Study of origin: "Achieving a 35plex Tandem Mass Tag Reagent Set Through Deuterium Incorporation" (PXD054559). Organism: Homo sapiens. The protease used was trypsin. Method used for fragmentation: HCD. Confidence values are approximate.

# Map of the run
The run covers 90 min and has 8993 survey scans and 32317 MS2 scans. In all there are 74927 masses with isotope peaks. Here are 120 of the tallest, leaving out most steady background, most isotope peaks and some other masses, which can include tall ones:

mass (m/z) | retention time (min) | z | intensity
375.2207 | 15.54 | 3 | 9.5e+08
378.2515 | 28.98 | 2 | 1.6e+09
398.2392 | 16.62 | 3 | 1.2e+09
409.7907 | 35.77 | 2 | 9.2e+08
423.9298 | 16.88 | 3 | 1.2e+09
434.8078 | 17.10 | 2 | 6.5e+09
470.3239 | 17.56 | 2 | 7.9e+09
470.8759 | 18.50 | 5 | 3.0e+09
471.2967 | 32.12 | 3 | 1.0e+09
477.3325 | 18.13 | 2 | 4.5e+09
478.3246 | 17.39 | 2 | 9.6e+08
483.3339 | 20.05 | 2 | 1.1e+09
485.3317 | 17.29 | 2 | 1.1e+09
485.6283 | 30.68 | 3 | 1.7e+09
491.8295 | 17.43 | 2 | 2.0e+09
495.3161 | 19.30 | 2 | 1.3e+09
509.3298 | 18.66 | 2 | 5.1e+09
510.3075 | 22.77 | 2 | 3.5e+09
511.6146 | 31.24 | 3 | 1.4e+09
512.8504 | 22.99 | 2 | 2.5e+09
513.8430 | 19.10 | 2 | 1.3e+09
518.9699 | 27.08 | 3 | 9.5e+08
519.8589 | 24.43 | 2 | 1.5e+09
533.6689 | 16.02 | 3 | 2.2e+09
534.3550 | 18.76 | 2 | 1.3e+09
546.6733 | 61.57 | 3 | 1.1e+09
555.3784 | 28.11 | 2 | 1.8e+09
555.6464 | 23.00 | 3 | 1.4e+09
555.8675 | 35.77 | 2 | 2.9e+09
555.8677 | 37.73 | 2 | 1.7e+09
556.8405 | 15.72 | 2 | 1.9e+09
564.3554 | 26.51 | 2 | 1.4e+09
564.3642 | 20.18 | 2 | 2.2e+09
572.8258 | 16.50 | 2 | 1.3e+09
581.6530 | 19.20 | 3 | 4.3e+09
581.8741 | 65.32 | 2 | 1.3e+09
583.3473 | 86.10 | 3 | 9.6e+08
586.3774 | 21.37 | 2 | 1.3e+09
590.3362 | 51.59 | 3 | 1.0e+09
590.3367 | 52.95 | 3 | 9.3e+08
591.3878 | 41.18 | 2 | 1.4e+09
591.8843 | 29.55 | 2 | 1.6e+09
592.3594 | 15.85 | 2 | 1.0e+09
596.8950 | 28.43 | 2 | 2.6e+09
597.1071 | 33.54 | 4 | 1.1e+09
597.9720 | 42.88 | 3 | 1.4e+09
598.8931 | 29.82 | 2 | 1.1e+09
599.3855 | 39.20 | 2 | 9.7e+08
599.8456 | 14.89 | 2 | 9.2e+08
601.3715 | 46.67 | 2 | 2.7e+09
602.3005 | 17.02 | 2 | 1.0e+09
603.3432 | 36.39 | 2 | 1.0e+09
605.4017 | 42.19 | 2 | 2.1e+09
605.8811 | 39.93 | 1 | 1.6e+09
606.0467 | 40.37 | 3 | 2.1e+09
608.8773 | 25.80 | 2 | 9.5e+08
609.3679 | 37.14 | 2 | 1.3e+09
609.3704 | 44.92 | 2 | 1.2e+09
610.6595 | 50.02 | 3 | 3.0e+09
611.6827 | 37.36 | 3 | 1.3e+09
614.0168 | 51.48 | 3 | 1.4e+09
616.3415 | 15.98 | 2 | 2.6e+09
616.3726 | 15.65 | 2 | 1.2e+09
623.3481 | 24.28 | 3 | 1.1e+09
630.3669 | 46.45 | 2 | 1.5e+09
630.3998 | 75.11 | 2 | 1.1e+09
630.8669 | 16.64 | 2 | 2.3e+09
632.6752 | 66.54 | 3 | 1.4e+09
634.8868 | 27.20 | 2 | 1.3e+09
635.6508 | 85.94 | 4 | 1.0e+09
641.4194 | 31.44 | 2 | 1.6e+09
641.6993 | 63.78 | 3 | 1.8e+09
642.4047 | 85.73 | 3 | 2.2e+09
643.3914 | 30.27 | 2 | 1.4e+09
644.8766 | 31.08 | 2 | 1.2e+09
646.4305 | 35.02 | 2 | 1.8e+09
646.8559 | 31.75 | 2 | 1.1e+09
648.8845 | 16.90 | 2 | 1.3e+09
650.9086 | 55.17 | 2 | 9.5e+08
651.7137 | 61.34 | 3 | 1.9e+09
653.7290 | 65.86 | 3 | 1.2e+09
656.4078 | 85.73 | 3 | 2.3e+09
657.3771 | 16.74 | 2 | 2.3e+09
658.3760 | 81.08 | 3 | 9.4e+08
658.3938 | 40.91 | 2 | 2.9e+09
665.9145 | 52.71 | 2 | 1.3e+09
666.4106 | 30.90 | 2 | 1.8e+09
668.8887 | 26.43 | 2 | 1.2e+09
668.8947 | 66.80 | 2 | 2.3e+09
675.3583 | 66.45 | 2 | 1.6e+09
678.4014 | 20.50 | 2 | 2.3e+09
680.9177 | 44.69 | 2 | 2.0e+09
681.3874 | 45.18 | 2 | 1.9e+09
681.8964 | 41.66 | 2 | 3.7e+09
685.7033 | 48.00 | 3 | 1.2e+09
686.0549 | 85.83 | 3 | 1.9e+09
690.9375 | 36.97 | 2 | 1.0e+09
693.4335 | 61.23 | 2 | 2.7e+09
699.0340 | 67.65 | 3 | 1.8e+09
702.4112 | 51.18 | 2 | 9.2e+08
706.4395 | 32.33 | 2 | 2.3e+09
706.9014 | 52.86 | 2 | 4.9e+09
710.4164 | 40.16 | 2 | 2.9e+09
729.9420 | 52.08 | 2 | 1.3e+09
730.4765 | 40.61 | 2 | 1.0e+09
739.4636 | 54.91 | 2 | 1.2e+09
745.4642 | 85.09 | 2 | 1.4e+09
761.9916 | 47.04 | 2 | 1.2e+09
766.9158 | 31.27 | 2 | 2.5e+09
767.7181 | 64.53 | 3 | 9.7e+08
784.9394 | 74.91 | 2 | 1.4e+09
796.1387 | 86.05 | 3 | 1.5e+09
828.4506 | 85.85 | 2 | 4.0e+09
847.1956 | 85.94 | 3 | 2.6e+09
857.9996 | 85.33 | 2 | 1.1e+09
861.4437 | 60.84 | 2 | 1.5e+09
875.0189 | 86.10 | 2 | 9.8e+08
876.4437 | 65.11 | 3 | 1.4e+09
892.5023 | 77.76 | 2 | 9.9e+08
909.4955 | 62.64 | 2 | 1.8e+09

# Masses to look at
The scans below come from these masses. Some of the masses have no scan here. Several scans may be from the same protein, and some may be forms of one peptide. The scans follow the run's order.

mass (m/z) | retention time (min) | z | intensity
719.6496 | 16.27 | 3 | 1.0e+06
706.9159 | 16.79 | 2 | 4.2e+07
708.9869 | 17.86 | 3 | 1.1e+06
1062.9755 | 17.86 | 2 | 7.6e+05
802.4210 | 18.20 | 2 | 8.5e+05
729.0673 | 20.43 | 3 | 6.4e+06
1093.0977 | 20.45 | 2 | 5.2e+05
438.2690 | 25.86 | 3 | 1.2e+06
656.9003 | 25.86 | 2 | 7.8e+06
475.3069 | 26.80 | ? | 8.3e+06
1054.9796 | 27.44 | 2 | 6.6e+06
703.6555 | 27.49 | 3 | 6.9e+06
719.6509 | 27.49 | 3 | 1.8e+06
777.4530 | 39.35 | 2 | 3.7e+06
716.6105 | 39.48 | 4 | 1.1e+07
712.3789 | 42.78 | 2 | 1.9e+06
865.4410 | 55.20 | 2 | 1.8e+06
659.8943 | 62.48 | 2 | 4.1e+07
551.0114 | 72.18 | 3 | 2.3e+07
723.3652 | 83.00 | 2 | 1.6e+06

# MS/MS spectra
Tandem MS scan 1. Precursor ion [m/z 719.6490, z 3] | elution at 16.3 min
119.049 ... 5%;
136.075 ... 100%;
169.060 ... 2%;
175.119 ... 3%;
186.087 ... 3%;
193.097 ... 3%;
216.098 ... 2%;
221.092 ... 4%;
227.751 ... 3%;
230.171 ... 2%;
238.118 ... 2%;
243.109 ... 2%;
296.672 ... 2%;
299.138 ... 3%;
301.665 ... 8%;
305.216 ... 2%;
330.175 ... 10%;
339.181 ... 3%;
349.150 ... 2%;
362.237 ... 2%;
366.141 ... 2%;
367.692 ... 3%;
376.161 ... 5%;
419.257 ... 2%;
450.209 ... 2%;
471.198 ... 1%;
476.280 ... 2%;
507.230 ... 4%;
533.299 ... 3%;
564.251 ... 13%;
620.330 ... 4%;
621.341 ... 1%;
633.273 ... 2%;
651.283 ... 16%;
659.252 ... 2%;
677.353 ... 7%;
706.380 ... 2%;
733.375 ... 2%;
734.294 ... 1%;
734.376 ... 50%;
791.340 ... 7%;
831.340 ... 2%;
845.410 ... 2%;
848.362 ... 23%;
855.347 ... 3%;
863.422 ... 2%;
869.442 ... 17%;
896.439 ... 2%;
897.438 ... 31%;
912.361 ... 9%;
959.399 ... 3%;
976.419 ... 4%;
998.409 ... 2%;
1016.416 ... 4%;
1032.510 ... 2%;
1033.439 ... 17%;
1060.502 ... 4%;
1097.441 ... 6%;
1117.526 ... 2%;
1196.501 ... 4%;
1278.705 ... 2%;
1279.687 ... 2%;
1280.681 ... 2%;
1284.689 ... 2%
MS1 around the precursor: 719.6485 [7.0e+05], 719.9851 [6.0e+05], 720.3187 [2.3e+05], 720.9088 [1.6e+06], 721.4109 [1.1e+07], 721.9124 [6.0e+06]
Hits:
* (+304.21)-GGGGSGGYYGQGGM(+15.99)SGGGW(+31.99)R (0.90)
From: Heterogeneous nuclear ribonucleoprotein H3 (HNRNPH3, P31942)
Assigned peaks: 136.075 is Imm-Y, 175.119 is y1, 186.087 is internal GQ, 193.097 is internal GY-28, 221.092 is internal GY, 243.109 is internal GQG, 305.216 is tag ion, 349.150 is internal YGQ, 362.237 is b1, 376.161 is y2-17, 419.257 is b2, 450.209 is y3, 476.280 is b3, 507.230 is y4, 533.299 is b4, 564.251 is y5, 620.330 is b5, 633.273 is y6-18, 651.283 is y6, 677.353 is b6, 706.380 is a7, 734.376 is b7, 791.340 is y8-64, 848.362 is y9-64, 855.347 is y8, 869.442 is a8, 897.438 is b8, 912.361 is y9, 976.419 is y10-64, 1032.510 is a9, 1033.439 is y11-64, 1060.502 is b9, 1097.441 is y11, 1117.526 is b10, 1196.501 is y12-64

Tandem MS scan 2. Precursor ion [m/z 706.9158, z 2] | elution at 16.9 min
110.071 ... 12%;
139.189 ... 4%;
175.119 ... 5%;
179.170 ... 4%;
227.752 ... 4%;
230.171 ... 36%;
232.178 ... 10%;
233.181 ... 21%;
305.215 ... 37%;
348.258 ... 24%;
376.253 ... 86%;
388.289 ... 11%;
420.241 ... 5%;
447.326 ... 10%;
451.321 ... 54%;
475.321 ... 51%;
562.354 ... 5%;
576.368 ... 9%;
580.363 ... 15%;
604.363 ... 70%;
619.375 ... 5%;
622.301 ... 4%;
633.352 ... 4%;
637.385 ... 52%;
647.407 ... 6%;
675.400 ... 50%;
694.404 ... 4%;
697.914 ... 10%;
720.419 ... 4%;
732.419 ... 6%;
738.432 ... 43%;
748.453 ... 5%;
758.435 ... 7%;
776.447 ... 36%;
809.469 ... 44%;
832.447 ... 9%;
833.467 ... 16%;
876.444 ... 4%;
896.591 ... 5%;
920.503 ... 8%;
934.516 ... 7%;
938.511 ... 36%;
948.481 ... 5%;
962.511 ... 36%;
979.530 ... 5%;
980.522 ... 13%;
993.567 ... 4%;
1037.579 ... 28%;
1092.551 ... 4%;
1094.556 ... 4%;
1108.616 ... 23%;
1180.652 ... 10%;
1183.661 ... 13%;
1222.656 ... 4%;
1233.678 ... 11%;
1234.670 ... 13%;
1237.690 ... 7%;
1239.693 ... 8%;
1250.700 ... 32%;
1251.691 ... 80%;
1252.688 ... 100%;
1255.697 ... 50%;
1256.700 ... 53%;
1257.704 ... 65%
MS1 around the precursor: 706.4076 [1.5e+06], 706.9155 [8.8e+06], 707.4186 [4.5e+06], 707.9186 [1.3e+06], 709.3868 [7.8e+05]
Hits:
* (+304.21)-AVEATGEK(+304.21) (0.99)
From: Protein UXT (UXT, Q9UBK9)
Assigned peaks: 305.215 is tag ion, 348.258 is a1, 376.253 is b1, 447.326 is a2, 451.321 is y1, 475.321 is b2, 562.354 is y2-18, 576.368 is a3, 580.363 is y2, 604.363 is b3, 619.375 is y3-18, 637.385 is y3, 647.407 is a4, 675.400 is b4, 697.914 is precursor-18^2+, 720.419 is y4-18, 738.432 is y4, 748.453 is a5, 758.435 is b5-18, 776.447 is b5, 809.469 is y5, 833.467 is b6, 920.503 is y6-18, 934.516 is a7, 938.511 is y6, 962.511 is b7, 1037.579 is y7

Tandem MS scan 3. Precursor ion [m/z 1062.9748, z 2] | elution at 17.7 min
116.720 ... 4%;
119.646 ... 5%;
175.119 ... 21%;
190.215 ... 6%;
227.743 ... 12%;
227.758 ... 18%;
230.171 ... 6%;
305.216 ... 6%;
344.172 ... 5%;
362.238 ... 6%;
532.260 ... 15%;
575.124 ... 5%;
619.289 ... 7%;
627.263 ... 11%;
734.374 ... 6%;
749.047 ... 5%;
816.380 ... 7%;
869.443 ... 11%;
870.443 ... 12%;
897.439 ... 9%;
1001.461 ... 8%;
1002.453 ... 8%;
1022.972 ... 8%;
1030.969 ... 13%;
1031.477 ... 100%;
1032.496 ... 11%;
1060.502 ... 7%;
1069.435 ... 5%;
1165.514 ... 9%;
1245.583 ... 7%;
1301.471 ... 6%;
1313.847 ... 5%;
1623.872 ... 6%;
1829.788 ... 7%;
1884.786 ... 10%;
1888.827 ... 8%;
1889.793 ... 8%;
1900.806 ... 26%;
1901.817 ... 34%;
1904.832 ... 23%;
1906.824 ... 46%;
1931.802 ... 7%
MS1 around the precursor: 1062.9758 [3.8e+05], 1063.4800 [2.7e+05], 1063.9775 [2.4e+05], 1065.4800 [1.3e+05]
Against scan 1, the neutral mass is about 31.99 Da lighter. Shared peaks include scan 1's b1, b7, b8, b9 and y1. Shifted by that mass: that scan's y5 to 532.260, y6 to 619.289.
Hits:
* (+304.21)-GGGGSGGYYGQGGM(+15.99)SGGGWR (0.90)
From: Heterogeneous nuclear ribonucleoprotein H3 (HNRNPH3, P31942)
Assigned peaks: 175.119 is y1, 305.216 is tag ion, 344.172 is y2-17, 362.238 is b1, 532.260 is y5, 619.289 is y6, 734.374 is b7, 816.380 is y9-64, 869.443 is a8, 870.443 is a8 M+1, 897.439 is b8, 1001.461 is y11-64, 1060.502 is b9, 1245.583 is b11

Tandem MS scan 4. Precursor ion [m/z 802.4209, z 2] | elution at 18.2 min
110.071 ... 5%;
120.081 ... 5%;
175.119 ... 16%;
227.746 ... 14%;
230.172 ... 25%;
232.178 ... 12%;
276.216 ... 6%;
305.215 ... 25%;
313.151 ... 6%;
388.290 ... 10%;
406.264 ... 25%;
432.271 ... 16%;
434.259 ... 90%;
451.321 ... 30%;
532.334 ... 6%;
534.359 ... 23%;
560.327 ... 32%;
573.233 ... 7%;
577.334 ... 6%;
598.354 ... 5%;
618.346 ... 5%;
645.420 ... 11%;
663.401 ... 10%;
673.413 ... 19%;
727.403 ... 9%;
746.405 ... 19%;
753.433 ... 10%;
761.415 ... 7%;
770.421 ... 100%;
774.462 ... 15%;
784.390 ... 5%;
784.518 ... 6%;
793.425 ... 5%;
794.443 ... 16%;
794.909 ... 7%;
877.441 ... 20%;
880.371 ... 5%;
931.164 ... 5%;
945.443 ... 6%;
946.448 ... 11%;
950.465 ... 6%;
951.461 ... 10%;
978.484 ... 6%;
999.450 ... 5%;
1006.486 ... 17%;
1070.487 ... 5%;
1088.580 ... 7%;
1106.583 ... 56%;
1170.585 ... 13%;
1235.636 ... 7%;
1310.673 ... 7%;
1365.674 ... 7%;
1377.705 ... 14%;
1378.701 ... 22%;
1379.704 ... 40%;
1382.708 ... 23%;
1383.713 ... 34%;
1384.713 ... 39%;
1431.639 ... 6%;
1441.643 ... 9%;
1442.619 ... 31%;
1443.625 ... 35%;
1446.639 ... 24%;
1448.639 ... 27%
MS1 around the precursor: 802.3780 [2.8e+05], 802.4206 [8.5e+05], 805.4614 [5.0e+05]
Hits:
* (+304.21)-EPSQMEM(+15.99)K(+304.21) (0.99)
From: Protein PRRC2B (PRRC2B, Q5JSZ5)
Assigned peaks: 305.215 is tag ion, 313.151 is internal PSQ, 406.264 is a1, 434.259 is b1, 451.321 is y1, 534.359 is y2-64, 573.233 is internal PSQME, 598.354 is y2, 618.346 is b3, 663.401 is y3-64, 727.403 is y3, 746.405 is b4, 770.421 is precursor-64^2+, 793.425 is precursor-18^2+, 794.443 is y4-64, 877.441 is b5, 1006.486 is b6, 1106.583 is y7-64, 1170.585 is y7

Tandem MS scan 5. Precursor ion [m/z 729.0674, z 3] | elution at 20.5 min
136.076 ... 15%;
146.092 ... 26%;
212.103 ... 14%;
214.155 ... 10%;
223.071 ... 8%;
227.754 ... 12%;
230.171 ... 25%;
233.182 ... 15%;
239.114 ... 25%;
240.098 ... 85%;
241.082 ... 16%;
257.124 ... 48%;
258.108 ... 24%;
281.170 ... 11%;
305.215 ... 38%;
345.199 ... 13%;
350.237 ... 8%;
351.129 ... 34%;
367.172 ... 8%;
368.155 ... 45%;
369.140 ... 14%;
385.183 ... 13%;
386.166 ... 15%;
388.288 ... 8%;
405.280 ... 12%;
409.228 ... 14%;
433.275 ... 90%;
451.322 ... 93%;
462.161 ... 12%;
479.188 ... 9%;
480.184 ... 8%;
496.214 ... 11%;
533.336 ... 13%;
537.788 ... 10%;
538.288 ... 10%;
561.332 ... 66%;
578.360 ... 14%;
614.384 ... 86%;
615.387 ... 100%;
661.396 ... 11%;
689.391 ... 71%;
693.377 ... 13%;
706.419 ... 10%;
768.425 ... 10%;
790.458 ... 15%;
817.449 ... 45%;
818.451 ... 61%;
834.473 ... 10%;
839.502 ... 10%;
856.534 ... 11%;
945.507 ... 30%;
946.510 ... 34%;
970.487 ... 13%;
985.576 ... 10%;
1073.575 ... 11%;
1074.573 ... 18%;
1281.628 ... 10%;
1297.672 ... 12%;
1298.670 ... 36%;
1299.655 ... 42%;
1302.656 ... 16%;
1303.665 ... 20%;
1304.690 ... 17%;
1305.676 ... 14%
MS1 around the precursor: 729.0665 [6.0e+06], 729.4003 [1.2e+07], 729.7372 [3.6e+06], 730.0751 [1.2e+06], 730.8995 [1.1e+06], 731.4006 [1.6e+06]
Hits:
* (+304.21)-QQQQQQQEQLYK(+304.21) (0.99)
From: Protein PRRC2B (PRRC2B, Q5JSZ5)
Assigned peaks: 136.076 is Imm-Y, 305.215 is tag ion, 368.155 is internal QQE-18, 385.183 is internal QQQ, 386.166 is internal QQE, 405.280 is a1, 433.275 is b1, 451.322 is y1, 533.336 is a2, 561.332 is b2, 614.384 is y2, 661.396 is a3, 689.391 is b3, 817.449 is b4, 945.507 is b5, 946.510 is b5 M+1, 1073.575 is b6

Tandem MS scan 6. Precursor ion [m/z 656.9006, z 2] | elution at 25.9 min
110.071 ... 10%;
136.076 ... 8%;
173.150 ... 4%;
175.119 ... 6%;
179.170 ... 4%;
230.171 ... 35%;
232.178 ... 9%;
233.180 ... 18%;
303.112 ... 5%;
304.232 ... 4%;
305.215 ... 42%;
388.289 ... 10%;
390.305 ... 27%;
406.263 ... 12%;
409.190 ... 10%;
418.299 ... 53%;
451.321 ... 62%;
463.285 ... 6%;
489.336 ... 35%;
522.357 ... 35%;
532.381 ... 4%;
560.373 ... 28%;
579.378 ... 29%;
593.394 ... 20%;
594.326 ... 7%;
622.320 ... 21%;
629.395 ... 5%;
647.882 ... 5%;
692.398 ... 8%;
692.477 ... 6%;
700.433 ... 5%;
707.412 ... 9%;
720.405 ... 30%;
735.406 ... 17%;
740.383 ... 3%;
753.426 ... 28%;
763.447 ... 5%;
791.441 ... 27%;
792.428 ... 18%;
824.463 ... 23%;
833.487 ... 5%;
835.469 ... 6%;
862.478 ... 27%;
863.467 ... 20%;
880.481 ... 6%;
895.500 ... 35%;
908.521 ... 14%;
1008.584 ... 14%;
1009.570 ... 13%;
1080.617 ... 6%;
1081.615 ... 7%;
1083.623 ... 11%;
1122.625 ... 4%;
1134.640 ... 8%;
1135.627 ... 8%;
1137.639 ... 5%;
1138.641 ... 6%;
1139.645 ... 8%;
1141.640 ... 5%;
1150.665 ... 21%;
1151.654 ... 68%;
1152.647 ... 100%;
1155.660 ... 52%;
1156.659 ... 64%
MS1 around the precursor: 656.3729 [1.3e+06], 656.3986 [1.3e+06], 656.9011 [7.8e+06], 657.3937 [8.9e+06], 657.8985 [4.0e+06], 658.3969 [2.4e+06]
Hits:
* (+304.21)-LAAC(+57.02)AAK(+304.21) (0.99)
From: Protein PRRC2B (PRRC2B, Q5JSZ5)
Assigned peaks: 303.112 is internal AAC(+57.02), 305.215 is tag ion, 390.305 is a1, 418.299 is b1, 451.321 is y1, 489.336 is b2, 522.357 is y2, 532.381 is a3, 560.373 is b3, 593.394 is y3, 720.405 is b4, 753.426 is y4, 763.447 is a5, 791.441 is b5, 824.463 is y5, 862.478 is b6, 895.500 is y6

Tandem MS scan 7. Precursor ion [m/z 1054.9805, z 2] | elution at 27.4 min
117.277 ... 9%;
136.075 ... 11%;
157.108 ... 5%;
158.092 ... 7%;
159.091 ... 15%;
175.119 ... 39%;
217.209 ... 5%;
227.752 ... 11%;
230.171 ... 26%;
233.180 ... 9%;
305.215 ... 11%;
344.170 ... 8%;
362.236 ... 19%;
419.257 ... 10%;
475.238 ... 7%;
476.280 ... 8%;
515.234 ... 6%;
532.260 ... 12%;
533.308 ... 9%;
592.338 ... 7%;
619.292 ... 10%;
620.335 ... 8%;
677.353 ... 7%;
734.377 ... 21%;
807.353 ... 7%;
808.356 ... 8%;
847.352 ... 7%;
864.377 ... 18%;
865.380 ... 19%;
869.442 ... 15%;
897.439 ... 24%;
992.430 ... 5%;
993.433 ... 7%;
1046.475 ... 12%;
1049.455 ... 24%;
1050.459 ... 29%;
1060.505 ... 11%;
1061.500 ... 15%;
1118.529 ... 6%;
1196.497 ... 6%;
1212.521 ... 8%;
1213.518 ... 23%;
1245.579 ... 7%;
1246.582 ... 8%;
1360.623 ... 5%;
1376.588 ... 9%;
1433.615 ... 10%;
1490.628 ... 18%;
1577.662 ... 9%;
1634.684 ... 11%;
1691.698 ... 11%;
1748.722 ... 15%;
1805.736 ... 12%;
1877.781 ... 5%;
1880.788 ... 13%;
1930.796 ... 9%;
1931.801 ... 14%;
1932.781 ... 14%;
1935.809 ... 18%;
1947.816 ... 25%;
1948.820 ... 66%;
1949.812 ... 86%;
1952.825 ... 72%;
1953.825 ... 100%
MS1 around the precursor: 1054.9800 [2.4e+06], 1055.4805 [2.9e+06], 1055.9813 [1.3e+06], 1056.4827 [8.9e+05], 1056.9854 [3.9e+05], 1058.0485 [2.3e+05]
Compared with scan 3, this peptide measures about 15.99 Da lighter. Recurring here: scan 3's b1, b7, b8, b9, b11, y1, y5 and y6.
Hits:
* (+304.21)-GGGGSGGYYGQGGMSGGGWR (0.99)
From: Heterogeneous nuclear ribonucleoprotein H3 (HNRNPH3, P31942)
Assigned peaks: 136.075 is Imm-Y, 157.108 is y1-18, 158.092 is y1-17, 159.091 is Imm-W, 175.119 is y1, 305.215 is tag ion, 344.170 is y2-17, 362.236 is b1, 419.257 is b2, 475.238 is y4, 476.280 is b3, 515.234 is y5-17, 532.260 is y5, 533.308 is b4, 592.338 is a5, 619.292 is y6, 620.335 is b5, 677.353 is b6, 734.377 is b7, 807.353 is y8, 847.352 is y9-17, 864.377 is y9, 865.380 is y9 M+1, 869.442 is a8, 897.439 is b8, 992.430 is y10, 1046.475 is precursor-17^2+, 1049.455 is y11, 1050.459 is y11 M+1, 1060.505 is b9, 1212.521 is y12, 1245.579 is b11, 1246.582 is b11 M+1

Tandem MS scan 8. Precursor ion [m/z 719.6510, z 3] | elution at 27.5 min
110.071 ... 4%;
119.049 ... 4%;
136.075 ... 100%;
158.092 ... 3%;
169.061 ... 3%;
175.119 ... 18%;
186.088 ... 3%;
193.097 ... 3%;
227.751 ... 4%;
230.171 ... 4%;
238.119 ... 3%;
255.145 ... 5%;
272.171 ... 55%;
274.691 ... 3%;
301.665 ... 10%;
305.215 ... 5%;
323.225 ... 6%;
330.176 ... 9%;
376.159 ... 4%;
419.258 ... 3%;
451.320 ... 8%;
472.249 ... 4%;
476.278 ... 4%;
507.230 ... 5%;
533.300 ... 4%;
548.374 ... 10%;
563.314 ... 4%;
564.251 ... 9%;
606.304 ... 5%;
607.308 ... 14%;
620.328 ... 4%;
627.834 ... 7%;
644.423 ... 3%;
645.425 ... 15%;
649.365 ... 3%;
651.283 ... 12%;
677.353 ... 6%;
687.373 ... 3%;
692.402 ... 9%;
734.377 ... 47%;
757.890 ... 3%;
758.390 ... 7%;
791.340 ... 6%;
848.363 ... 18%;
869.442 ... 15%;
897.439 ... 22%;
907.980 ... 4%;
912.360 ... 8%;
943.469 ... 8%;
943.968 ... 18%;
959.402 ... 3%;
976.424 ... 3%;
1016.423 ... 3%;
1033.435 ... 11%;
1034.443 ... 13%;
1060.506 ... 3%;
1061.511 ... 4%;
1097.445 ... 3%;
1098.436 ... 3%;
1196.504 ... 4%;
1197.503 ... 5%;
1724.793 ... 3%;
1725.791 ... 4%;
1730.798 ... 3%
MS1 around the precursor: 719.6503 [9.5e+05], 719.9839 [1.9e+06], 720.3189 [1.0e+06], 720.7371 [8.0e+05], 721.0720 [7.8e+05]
The same precursor as scan 1, but 11 min later. Shared peaks include that scan's b8, b9, y1, y4, y5, y6, y9 and y11.
Hits:
* (+304.21)-GGGGSGGYYGQGGM(+15.99)SGGGW(+31.99)R (0.90)
From: Heterogeneous nuclear ribonucleoprotein H3 (HNRNPH3, P31942)
Assigned peaks: 136.075 is Imm-Y, 158.092 is y1-17, 175.119 is y1, 186.088 is internal GQ, 305.215 is tag ion, 376.159 is y2-17, 419.258 is b2, 476.278 is b3, 507.230 is y4, 533.300 is b4, 564.251 is y5, 620.328 is b5, 651.283 is y6, 677.353 is b6, 734.377 is b7, 791.340 is y8-64, 848.363 is y9-64, 869.442 is a8, 897.439 is b8, 912.360 is y9, 976.424 is y10-64, 1060.506 is b9, 1097.445 is y11, 1196.504 is y12-64, 1197.503 is y12-64 M+1

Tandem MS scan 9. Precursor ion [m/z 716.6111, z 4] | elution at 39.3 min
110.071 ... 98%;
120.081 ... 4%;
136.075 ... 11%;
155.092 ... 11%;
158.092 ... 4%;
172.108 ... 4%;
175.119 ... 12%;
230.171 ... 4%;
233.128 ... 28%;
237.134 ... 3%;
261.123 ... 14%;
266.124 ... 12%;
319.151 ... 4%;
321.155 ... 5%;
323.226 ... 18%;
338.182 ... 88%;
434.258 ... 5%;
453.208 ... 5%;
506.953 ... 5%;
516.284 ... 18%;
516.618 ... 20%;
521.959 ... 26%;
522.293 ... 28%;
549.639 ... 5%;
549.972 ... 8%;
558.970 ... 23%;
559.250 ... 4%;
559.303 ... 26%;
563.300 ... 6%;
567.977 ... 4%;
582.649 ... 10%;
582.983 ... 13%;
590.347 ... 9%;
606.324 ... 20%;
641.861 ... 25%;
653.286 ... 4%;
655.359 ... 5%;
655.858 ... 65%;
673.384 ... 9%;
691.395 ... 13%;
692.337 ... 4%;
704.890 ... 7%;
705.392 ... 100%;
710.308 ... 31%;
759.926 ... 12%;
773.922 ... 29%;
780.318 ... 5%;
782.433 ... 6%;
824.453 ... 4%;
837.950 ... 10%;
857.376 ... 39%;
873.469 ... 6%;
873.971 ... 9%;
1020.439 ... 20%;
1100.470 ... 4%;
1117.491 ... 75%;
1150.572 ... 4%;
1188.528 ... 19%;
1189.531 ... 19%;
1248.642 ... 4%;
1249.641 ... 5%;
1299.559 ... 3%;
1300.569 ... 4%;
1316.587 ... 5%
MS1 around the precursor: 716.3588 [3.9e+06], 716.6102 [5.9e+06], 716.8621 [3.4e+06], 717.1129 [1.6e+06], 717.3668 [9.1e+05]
Hits: no confident match

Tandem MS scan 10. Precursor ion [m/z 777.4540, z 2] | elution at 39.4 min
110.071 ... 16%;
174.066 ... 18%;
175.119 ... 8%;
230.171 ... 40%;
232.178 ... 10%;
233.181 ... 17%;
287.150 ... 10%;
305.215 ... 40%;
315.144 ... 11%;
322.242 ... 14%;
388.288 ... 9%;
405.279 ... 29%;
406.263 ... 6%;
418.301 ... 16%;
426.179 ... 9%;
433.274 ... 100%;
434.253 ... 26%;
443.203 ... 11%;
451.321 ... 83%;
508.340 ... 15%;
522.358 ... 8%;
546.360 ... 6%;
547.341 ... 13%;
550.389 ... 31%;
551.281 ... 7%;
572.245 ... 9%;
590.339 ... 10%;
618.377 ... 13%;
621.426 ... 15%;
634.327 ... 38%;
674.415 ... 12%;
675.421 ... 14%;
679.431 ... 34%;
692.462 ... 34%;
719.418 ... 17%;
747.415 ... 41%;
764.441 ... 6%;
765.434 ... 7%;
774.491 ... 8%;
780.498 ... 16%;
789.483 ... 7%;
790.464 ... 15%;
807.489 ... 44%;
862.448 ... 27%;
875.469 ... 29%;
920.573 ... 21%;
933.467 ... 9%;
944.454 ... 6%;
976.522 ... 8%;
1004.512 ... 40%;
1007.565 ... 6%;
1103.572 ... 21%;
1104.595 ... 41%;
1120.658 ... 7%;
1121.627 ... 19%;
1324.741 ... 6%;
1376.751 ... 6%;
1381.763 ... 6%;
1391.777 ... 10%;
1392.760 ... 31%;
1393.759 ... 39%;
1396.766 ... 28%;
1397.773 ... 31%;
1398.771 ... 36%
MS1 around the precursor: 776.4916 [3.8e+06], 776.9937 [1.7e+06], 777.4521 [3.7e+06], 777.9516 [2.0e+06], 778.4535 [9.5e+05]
Hits:
* (+304.21)-EIAEN(+0.98)ALGK(+304.21) (0.99)
From: Heterogeneous nuclear ribonucleoprotein H3 (HNRNPH3, P31942)
Assigned peaks: 305.215 is tag ion, 406.263 is a1, 434.253 is b1, 451.321 is y1, 508.340 is y2, 547.341 is b2, 618.377 is b3, 621.426 is y3, 692.462 is y4, 747.415 is b4, 790.464 is y5-17, 807.489 is y5, 862.448 is b5, 933.467 is b6, 1007.565 is y7, 1103.572 is b8, 1120.658 is y8

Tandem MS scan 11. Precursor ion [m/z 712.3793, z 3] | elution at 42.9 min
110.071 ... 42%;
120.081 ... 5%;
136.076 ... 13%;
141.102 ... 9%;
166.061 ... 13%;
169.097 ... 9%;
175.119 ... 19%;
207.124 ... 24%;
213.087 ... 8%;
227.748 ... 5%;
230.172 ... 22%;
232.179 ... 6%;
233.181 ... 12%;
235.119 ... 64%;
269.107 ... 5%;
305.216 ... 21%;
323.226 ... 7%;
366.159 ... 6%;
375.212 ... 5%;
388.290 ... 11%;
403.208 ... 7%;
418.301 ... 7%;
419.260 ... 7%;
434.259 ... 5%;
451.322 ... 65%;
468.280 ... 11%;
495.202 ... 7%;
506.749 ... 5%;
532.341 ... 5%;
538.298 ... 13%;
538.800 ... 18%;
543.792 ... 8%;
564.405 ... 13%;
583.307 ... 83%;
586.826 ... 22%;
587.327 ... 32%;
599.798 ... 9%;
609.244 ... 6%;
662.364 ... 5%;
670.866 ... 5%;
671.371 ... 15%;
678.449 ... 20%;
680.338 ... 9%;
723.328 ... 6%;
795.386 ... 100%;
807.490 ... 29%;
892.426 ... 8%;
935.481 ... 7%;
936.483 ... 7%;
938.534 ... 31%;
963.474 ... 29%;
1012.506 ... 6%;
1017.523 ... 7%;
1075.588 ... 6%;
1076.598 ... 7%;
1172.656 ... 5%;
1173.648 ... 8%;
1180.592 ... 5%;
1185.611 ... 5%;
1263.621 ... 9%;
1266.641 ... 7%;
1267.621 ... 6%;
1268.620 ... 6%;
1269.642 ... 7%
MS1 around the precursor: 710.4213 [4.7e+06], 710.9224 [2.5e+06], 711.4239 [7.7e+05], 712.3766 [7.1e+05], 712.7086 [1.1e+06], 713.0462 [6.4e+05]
Hits:
* (+304.21)-YDPDPAPHMENLK(+304.21) (0.90)
From: Kinetochore-associated protein NSL1 homolog (NSL1, Q96IY1)
Assigned peaks: 110.071 is Imm-H, 136.076 is Imm-Y, 141.102 is internal PA-28, 169.097 is internal PA, 207.124 is internal PH-28, 213.087 is internal DP, 235.119 is internal PH, 269.107 is internal HM, 305.216 is tag ion, 366.159 is internal PHM, 403.208 is internal PAPH, 451.322 is y1, 468.280 is b1, 495.202 is internal PHME, 538.298 is y6^2+, 564.405 is y2, 583.307 is b2, 586.826 is y7^2+, 609.244 is internal PHMEN, 662.364 is y9-17^2+, 670.866 is y9^2+, 678.449 is y3, 795.386 is b4, 807.490 is y4, 935.481 is a6, 936.483 is a6 M+1, 938.534 is y5, 963.474 is b6, 1075.588 is y6, 1076.598 is y6 M+1, 1172.656 is y7

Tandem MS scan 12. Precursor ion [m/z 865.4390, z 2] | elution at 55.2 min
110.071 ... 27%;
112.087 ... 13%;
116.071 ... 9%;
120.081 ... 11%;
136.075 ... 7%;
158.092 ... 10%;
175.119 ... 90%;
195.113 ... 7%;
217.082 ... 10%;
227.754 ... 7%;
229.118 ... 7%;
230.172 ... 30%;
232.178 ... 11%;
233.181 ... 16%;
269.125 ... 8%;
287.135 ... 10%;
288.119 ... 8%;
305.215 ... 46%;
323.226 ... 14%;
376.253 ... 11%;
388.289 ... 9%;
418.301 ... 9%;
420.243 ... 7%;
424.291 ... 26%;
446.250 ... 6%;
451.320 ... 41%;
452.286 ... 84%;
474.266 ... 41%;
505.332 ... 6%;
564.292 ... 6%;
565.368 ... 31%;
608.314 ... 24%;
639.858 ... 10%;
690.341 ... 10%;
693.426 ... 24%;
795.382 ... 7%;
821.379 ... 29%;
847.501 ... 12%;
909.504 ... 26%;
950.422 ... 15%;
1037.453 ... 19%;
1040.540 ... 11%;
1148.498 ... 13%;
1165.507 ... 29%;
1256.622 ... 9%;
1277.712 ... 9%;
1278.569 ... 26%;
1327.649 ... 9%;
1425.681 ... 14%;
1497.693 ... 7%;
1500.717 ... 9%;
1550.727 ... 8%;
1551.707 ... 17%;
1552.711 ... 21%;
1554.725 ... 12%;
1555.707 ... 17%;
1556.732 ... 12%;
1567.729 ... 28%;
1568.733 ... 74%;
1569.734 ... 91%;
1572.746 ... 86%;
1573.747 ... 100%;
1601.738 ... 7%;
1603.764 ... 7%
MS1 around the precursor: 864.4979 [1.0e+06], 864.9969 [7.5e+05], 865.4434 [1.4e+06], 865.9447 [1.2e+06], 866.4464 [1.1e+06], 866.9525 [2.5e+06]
Hits:
* (+304.21)-FIQSEMSEAVER (0.99)
From: Protein PRRC2B (PRRC2B, Q5JSZ5)
Assigned peaks: 112.087 is Imm-R-17, 120.081 is Imm-F, 158.092 is y1-17, 175.119 is y1, 287.135 is y2-17, 288.119 is internal SEA, 305.215 is tag ion, 424.291 is a1, 452.286 is b1, 474.266 is y4, 565.368 is b2, 690.341 is y6, 693.426 is b3, 821.379 is y7, 909.504 is b5, 950.422 is y8, 1037.453 is y9, 1040.540 is b6, 1148.498 is y10-17, 1165.507 is y10, 1256.622 is b8, 1327.649 is b9

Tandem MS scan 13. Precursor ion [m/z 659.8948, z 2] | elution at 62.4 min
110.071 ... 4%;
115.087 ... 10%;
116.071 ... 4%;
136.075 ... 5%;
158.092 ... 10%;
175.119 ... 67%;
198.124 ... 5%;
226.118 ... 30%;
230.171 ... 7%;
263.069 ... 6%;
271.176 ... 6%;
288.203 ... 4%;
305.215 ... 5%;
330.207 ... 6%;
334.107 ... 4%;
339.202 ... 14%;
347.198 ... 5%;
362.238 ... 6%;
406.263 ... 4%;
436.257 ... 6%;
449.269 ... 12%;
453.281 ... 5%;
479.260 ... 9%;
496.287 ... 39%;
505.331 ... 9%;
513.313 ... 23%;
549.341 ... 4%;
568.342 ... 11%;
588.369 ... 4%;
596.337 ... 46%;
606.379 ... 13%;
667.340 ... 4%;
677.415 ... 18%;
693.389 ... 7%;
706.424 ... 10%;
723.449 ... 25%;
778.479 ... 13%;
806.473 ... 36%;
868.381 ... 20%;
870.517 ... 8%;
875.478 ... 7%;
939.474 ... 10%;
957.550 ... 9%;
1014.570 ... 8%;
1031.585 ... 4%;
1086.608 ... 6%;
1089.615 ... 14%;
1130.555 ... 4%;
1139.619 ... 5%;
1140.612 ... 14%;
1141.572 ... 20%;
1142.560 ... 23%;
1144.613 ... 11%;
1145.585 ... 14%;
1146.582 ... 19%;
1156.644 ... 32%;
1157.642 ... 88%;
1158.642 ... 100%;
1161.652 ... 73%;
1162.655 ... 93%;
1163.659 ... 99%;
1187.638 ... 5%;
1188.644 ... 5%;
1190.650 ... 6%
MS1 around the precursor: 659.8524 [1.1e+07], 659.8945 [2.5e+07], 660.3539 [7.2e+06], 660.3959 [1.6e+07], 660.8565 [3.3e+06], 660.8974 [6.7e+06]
Hits:
* (+304.21)-GSFPLPQLR (0.99)
From: Protein PRRC2B (PRRC2B, Q5JSZ5)
Assigned peaks: 158.092 is y1-17, 175.119 is y1, 271.176 is y2-17, 288.203 is y2, 305.215 is tag ion, 339.202 is internal LPQ, 362.238 is b1, 436.257 is internal PLPQ, 449.269 is b2, 496.287 is y4-17, 513.313 is y4, 549.341 is internal PLPQL, 568.342 is a3, 596.337 is b3, 693.389 is b4, 706.424 is y6-17, 723.449 is y6, 778.479 is a5, 806.473 is b5, 870.517 is y7, 957.550 is y8, 1031.585 is b7

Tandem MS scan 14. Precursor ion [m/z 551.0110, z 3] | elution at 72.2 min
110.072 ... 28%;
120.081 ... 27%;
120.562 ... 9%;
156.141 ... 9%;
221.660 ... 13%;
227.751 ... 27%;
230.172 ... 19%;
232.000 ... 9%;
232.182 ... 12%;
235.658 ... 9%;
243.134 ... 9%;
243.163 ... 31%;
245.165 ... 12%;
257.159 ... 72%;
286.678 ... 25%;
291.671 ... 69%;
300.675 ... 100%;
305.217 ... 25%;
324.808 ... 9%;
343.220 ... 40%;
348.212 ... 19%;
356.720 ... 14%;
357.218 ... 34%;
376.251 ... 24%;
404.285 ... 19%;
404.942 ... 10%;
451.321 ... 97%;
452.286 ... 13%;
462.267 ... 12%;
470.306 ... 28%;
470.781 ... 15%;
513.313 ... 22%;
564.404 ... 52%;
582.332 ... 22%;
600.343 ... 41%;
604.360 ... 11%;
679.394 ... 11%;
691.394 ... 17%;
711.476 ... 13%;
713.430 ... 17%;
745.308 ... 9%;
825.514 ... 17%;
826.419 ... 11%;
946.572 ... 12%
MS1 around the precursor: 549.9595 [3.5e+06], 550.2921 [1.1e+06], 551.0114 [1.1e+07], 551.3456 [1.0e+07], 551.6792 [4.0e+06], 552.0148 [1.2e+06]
Hits:
* (+304.21)-AHSILNFLK(+304.21) (0.99)
From: Glutamate-rich protein 1 (ERICH1, Q86X53)
Assigned peaks: 110.072 is Imm-H, 120.081 is Imm-F, 257.159 is b2^2+, 291.671 is b3-18^2+, 300.675 is b3^2+, 305.217 is tag ion, 348.212 is b4-18^2+, 357.218 is b4^2+, 376.251 is b1, 451.321 is y1, 462.267 is b6-17^2+, 470.781 is b6^2+, 513.313 is b2, 564.404 is y2, 582.332 is b3-18, 600.343 is b3, 711.476 is y3, 713.430 is b4, 825.514 is y4

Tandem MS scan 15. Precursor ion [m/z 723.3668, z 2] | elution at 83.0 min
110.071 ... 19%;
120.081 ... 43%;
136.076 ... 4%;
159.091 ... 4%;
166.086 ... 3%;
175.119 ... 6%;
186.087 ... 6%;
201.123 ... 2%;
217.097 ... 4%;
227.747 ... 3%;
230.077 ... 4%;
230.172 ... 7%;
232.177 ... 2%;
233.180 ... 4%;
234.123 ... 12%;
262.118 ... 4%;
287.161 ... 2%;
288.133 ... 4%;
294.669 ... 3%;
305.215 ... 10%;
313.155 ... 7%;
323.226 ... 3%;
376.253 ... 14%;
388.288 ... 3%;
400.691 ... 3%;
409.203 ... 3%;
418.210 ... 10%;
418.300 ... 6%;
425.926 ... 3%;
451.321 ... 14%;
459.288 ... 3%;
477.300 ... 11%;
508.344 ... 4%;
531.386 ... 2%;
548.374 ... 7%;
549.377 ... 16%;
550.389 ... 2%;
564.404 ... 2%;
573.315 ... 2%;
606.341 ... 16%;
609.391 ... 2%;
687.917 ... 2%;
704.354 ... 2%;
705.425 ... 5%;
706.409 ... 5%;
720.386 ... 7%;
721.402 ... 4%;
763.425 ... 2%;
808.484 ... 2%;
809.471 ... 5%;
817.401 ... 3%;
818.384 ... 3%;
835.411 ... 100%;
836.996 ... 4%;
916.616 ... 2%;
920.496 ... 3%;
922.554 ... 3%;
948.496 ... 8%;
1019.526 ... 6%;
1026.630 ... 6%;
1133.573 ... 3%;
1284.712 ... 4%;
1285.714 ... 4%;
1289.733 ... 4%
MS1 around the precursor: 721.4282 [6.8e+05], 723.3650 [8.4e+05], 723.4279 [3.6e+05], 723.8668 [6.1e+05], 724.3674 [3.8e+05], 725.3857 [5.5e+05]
Hits:
* (+304.21)-ATENDIANFF (0.99)
From: Heterogeneous nuclear ribonucleoprotein H3 (HNRNPH3, P31942)
Assigned peaks: 120.081 is Imm-F, 166.086 is y1, 186.087 is internal AN, 230.077 is internal ND, 234.123 is internal NF-28, 262.118 is internal NF, 305.215 is tag ion, 313.155 is y2, 376.253 is b1, 459.288 is b2-18, 477.300 is b2, 606.341 is b3, 720.386 is b4, 817.401 is b5-18, 818.384 is b5-17, 835.411 is b5, 920.496 is a6, 948.496 is b6, 1019.526 is b7, 1133.573 is b8

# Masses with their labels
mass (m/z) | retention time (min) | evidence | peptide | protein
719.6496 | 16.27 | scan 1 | (+304.21)-GGGGSGGYYGQGGM(+15.99)SGGGW(+31.99)R | HNRNPH3
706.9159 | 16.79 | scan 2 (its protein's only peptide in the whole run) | (+304.21)-AVEATGEK(+304.21) | UXT (rests on one peptide)
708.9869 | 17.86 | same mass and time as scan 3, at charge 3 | (+304.21)-GGGGSGGYYGQGGM(+15.99)SGGGWR | HNRNPH3
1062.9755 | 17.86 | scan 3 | (+304.21)-GGGGSGGYYGQGGM(+15.99)SGGGWR | HNRNPH3
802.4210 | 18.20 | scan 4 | (+304.21)-EPSQMEM(+15.99)K(+304.21) | PRRC2B
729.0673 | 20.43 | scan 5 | (+304.21)-QQQQQQQEQLYK(+304.21) | PRRC2B
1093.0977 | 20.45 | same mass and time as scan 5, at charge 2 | (+304.21)-QQQQQQQEQLYK(+304.21) | PRRC2B
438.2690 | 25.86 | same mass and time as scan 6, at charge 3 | (+304.21)-LAAC(+57.02)AAK(+304.21) | PRRC2B
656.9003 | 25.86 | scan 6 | (+304.21)-LAAC(+57.02)AAK(+304.21) | PRRC2B
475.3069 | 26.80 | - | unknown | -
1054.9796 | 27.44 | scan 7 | (+304.21)-GGGGSGGYYGQGGMSGGGWR | HNRNPH3
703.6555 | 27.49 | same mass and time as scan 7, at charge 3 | (+304.21)-GGGGSGGYYGQGGMSGGGWR | HNRNPH3
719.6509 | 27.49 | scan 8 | (+304.21)-GGGGSGGYYGQGGM(+15.99)SGGGW(+31.99)R | HNRNPH3
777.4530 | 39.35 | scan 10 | (+304.21)-EIAEN(+0.98)ALGK(+304.21) | HNRNPH3
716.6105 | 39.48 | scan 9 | unknown | -
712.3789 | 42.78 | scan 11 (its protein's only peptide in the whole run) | (+304.21)-YDPDPAPHMENLK(+304.21) | NSL1 (rests on one peptide)
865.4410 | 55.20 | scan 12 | (+304.21)-FIQSEMSEAVER | PRRC2B
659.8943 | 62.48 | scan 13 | (+304.21)-GSFPLPQLR | PRRC2B
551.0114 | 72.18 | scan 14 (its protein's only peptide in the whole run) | (+304.21)-AHSILNFLK(+304.21) | ERICH1 (rests on one peptide)
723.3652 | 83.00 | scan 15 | (+304.21)-ATENDIANFF | HNRNPH3

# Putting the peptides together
- Scans 1, 3, 7, 8, 10 and 15: 3 peptides of Heterogeneous nuclear ribonucleoprotein H3 (HNRNPH3, P31942). These scans cover residues 68-76, 206-215 and 324-343 of its 346 residues.
- Scans 4, 5, 6, 12 and 13: 5 peptides of Protein PRRC2B (PRRC2B, Q5JSZ5). These scans cover residues 301-309, 494-505, 522-528, 631-642 and 2127-2134 of its 2229 residues.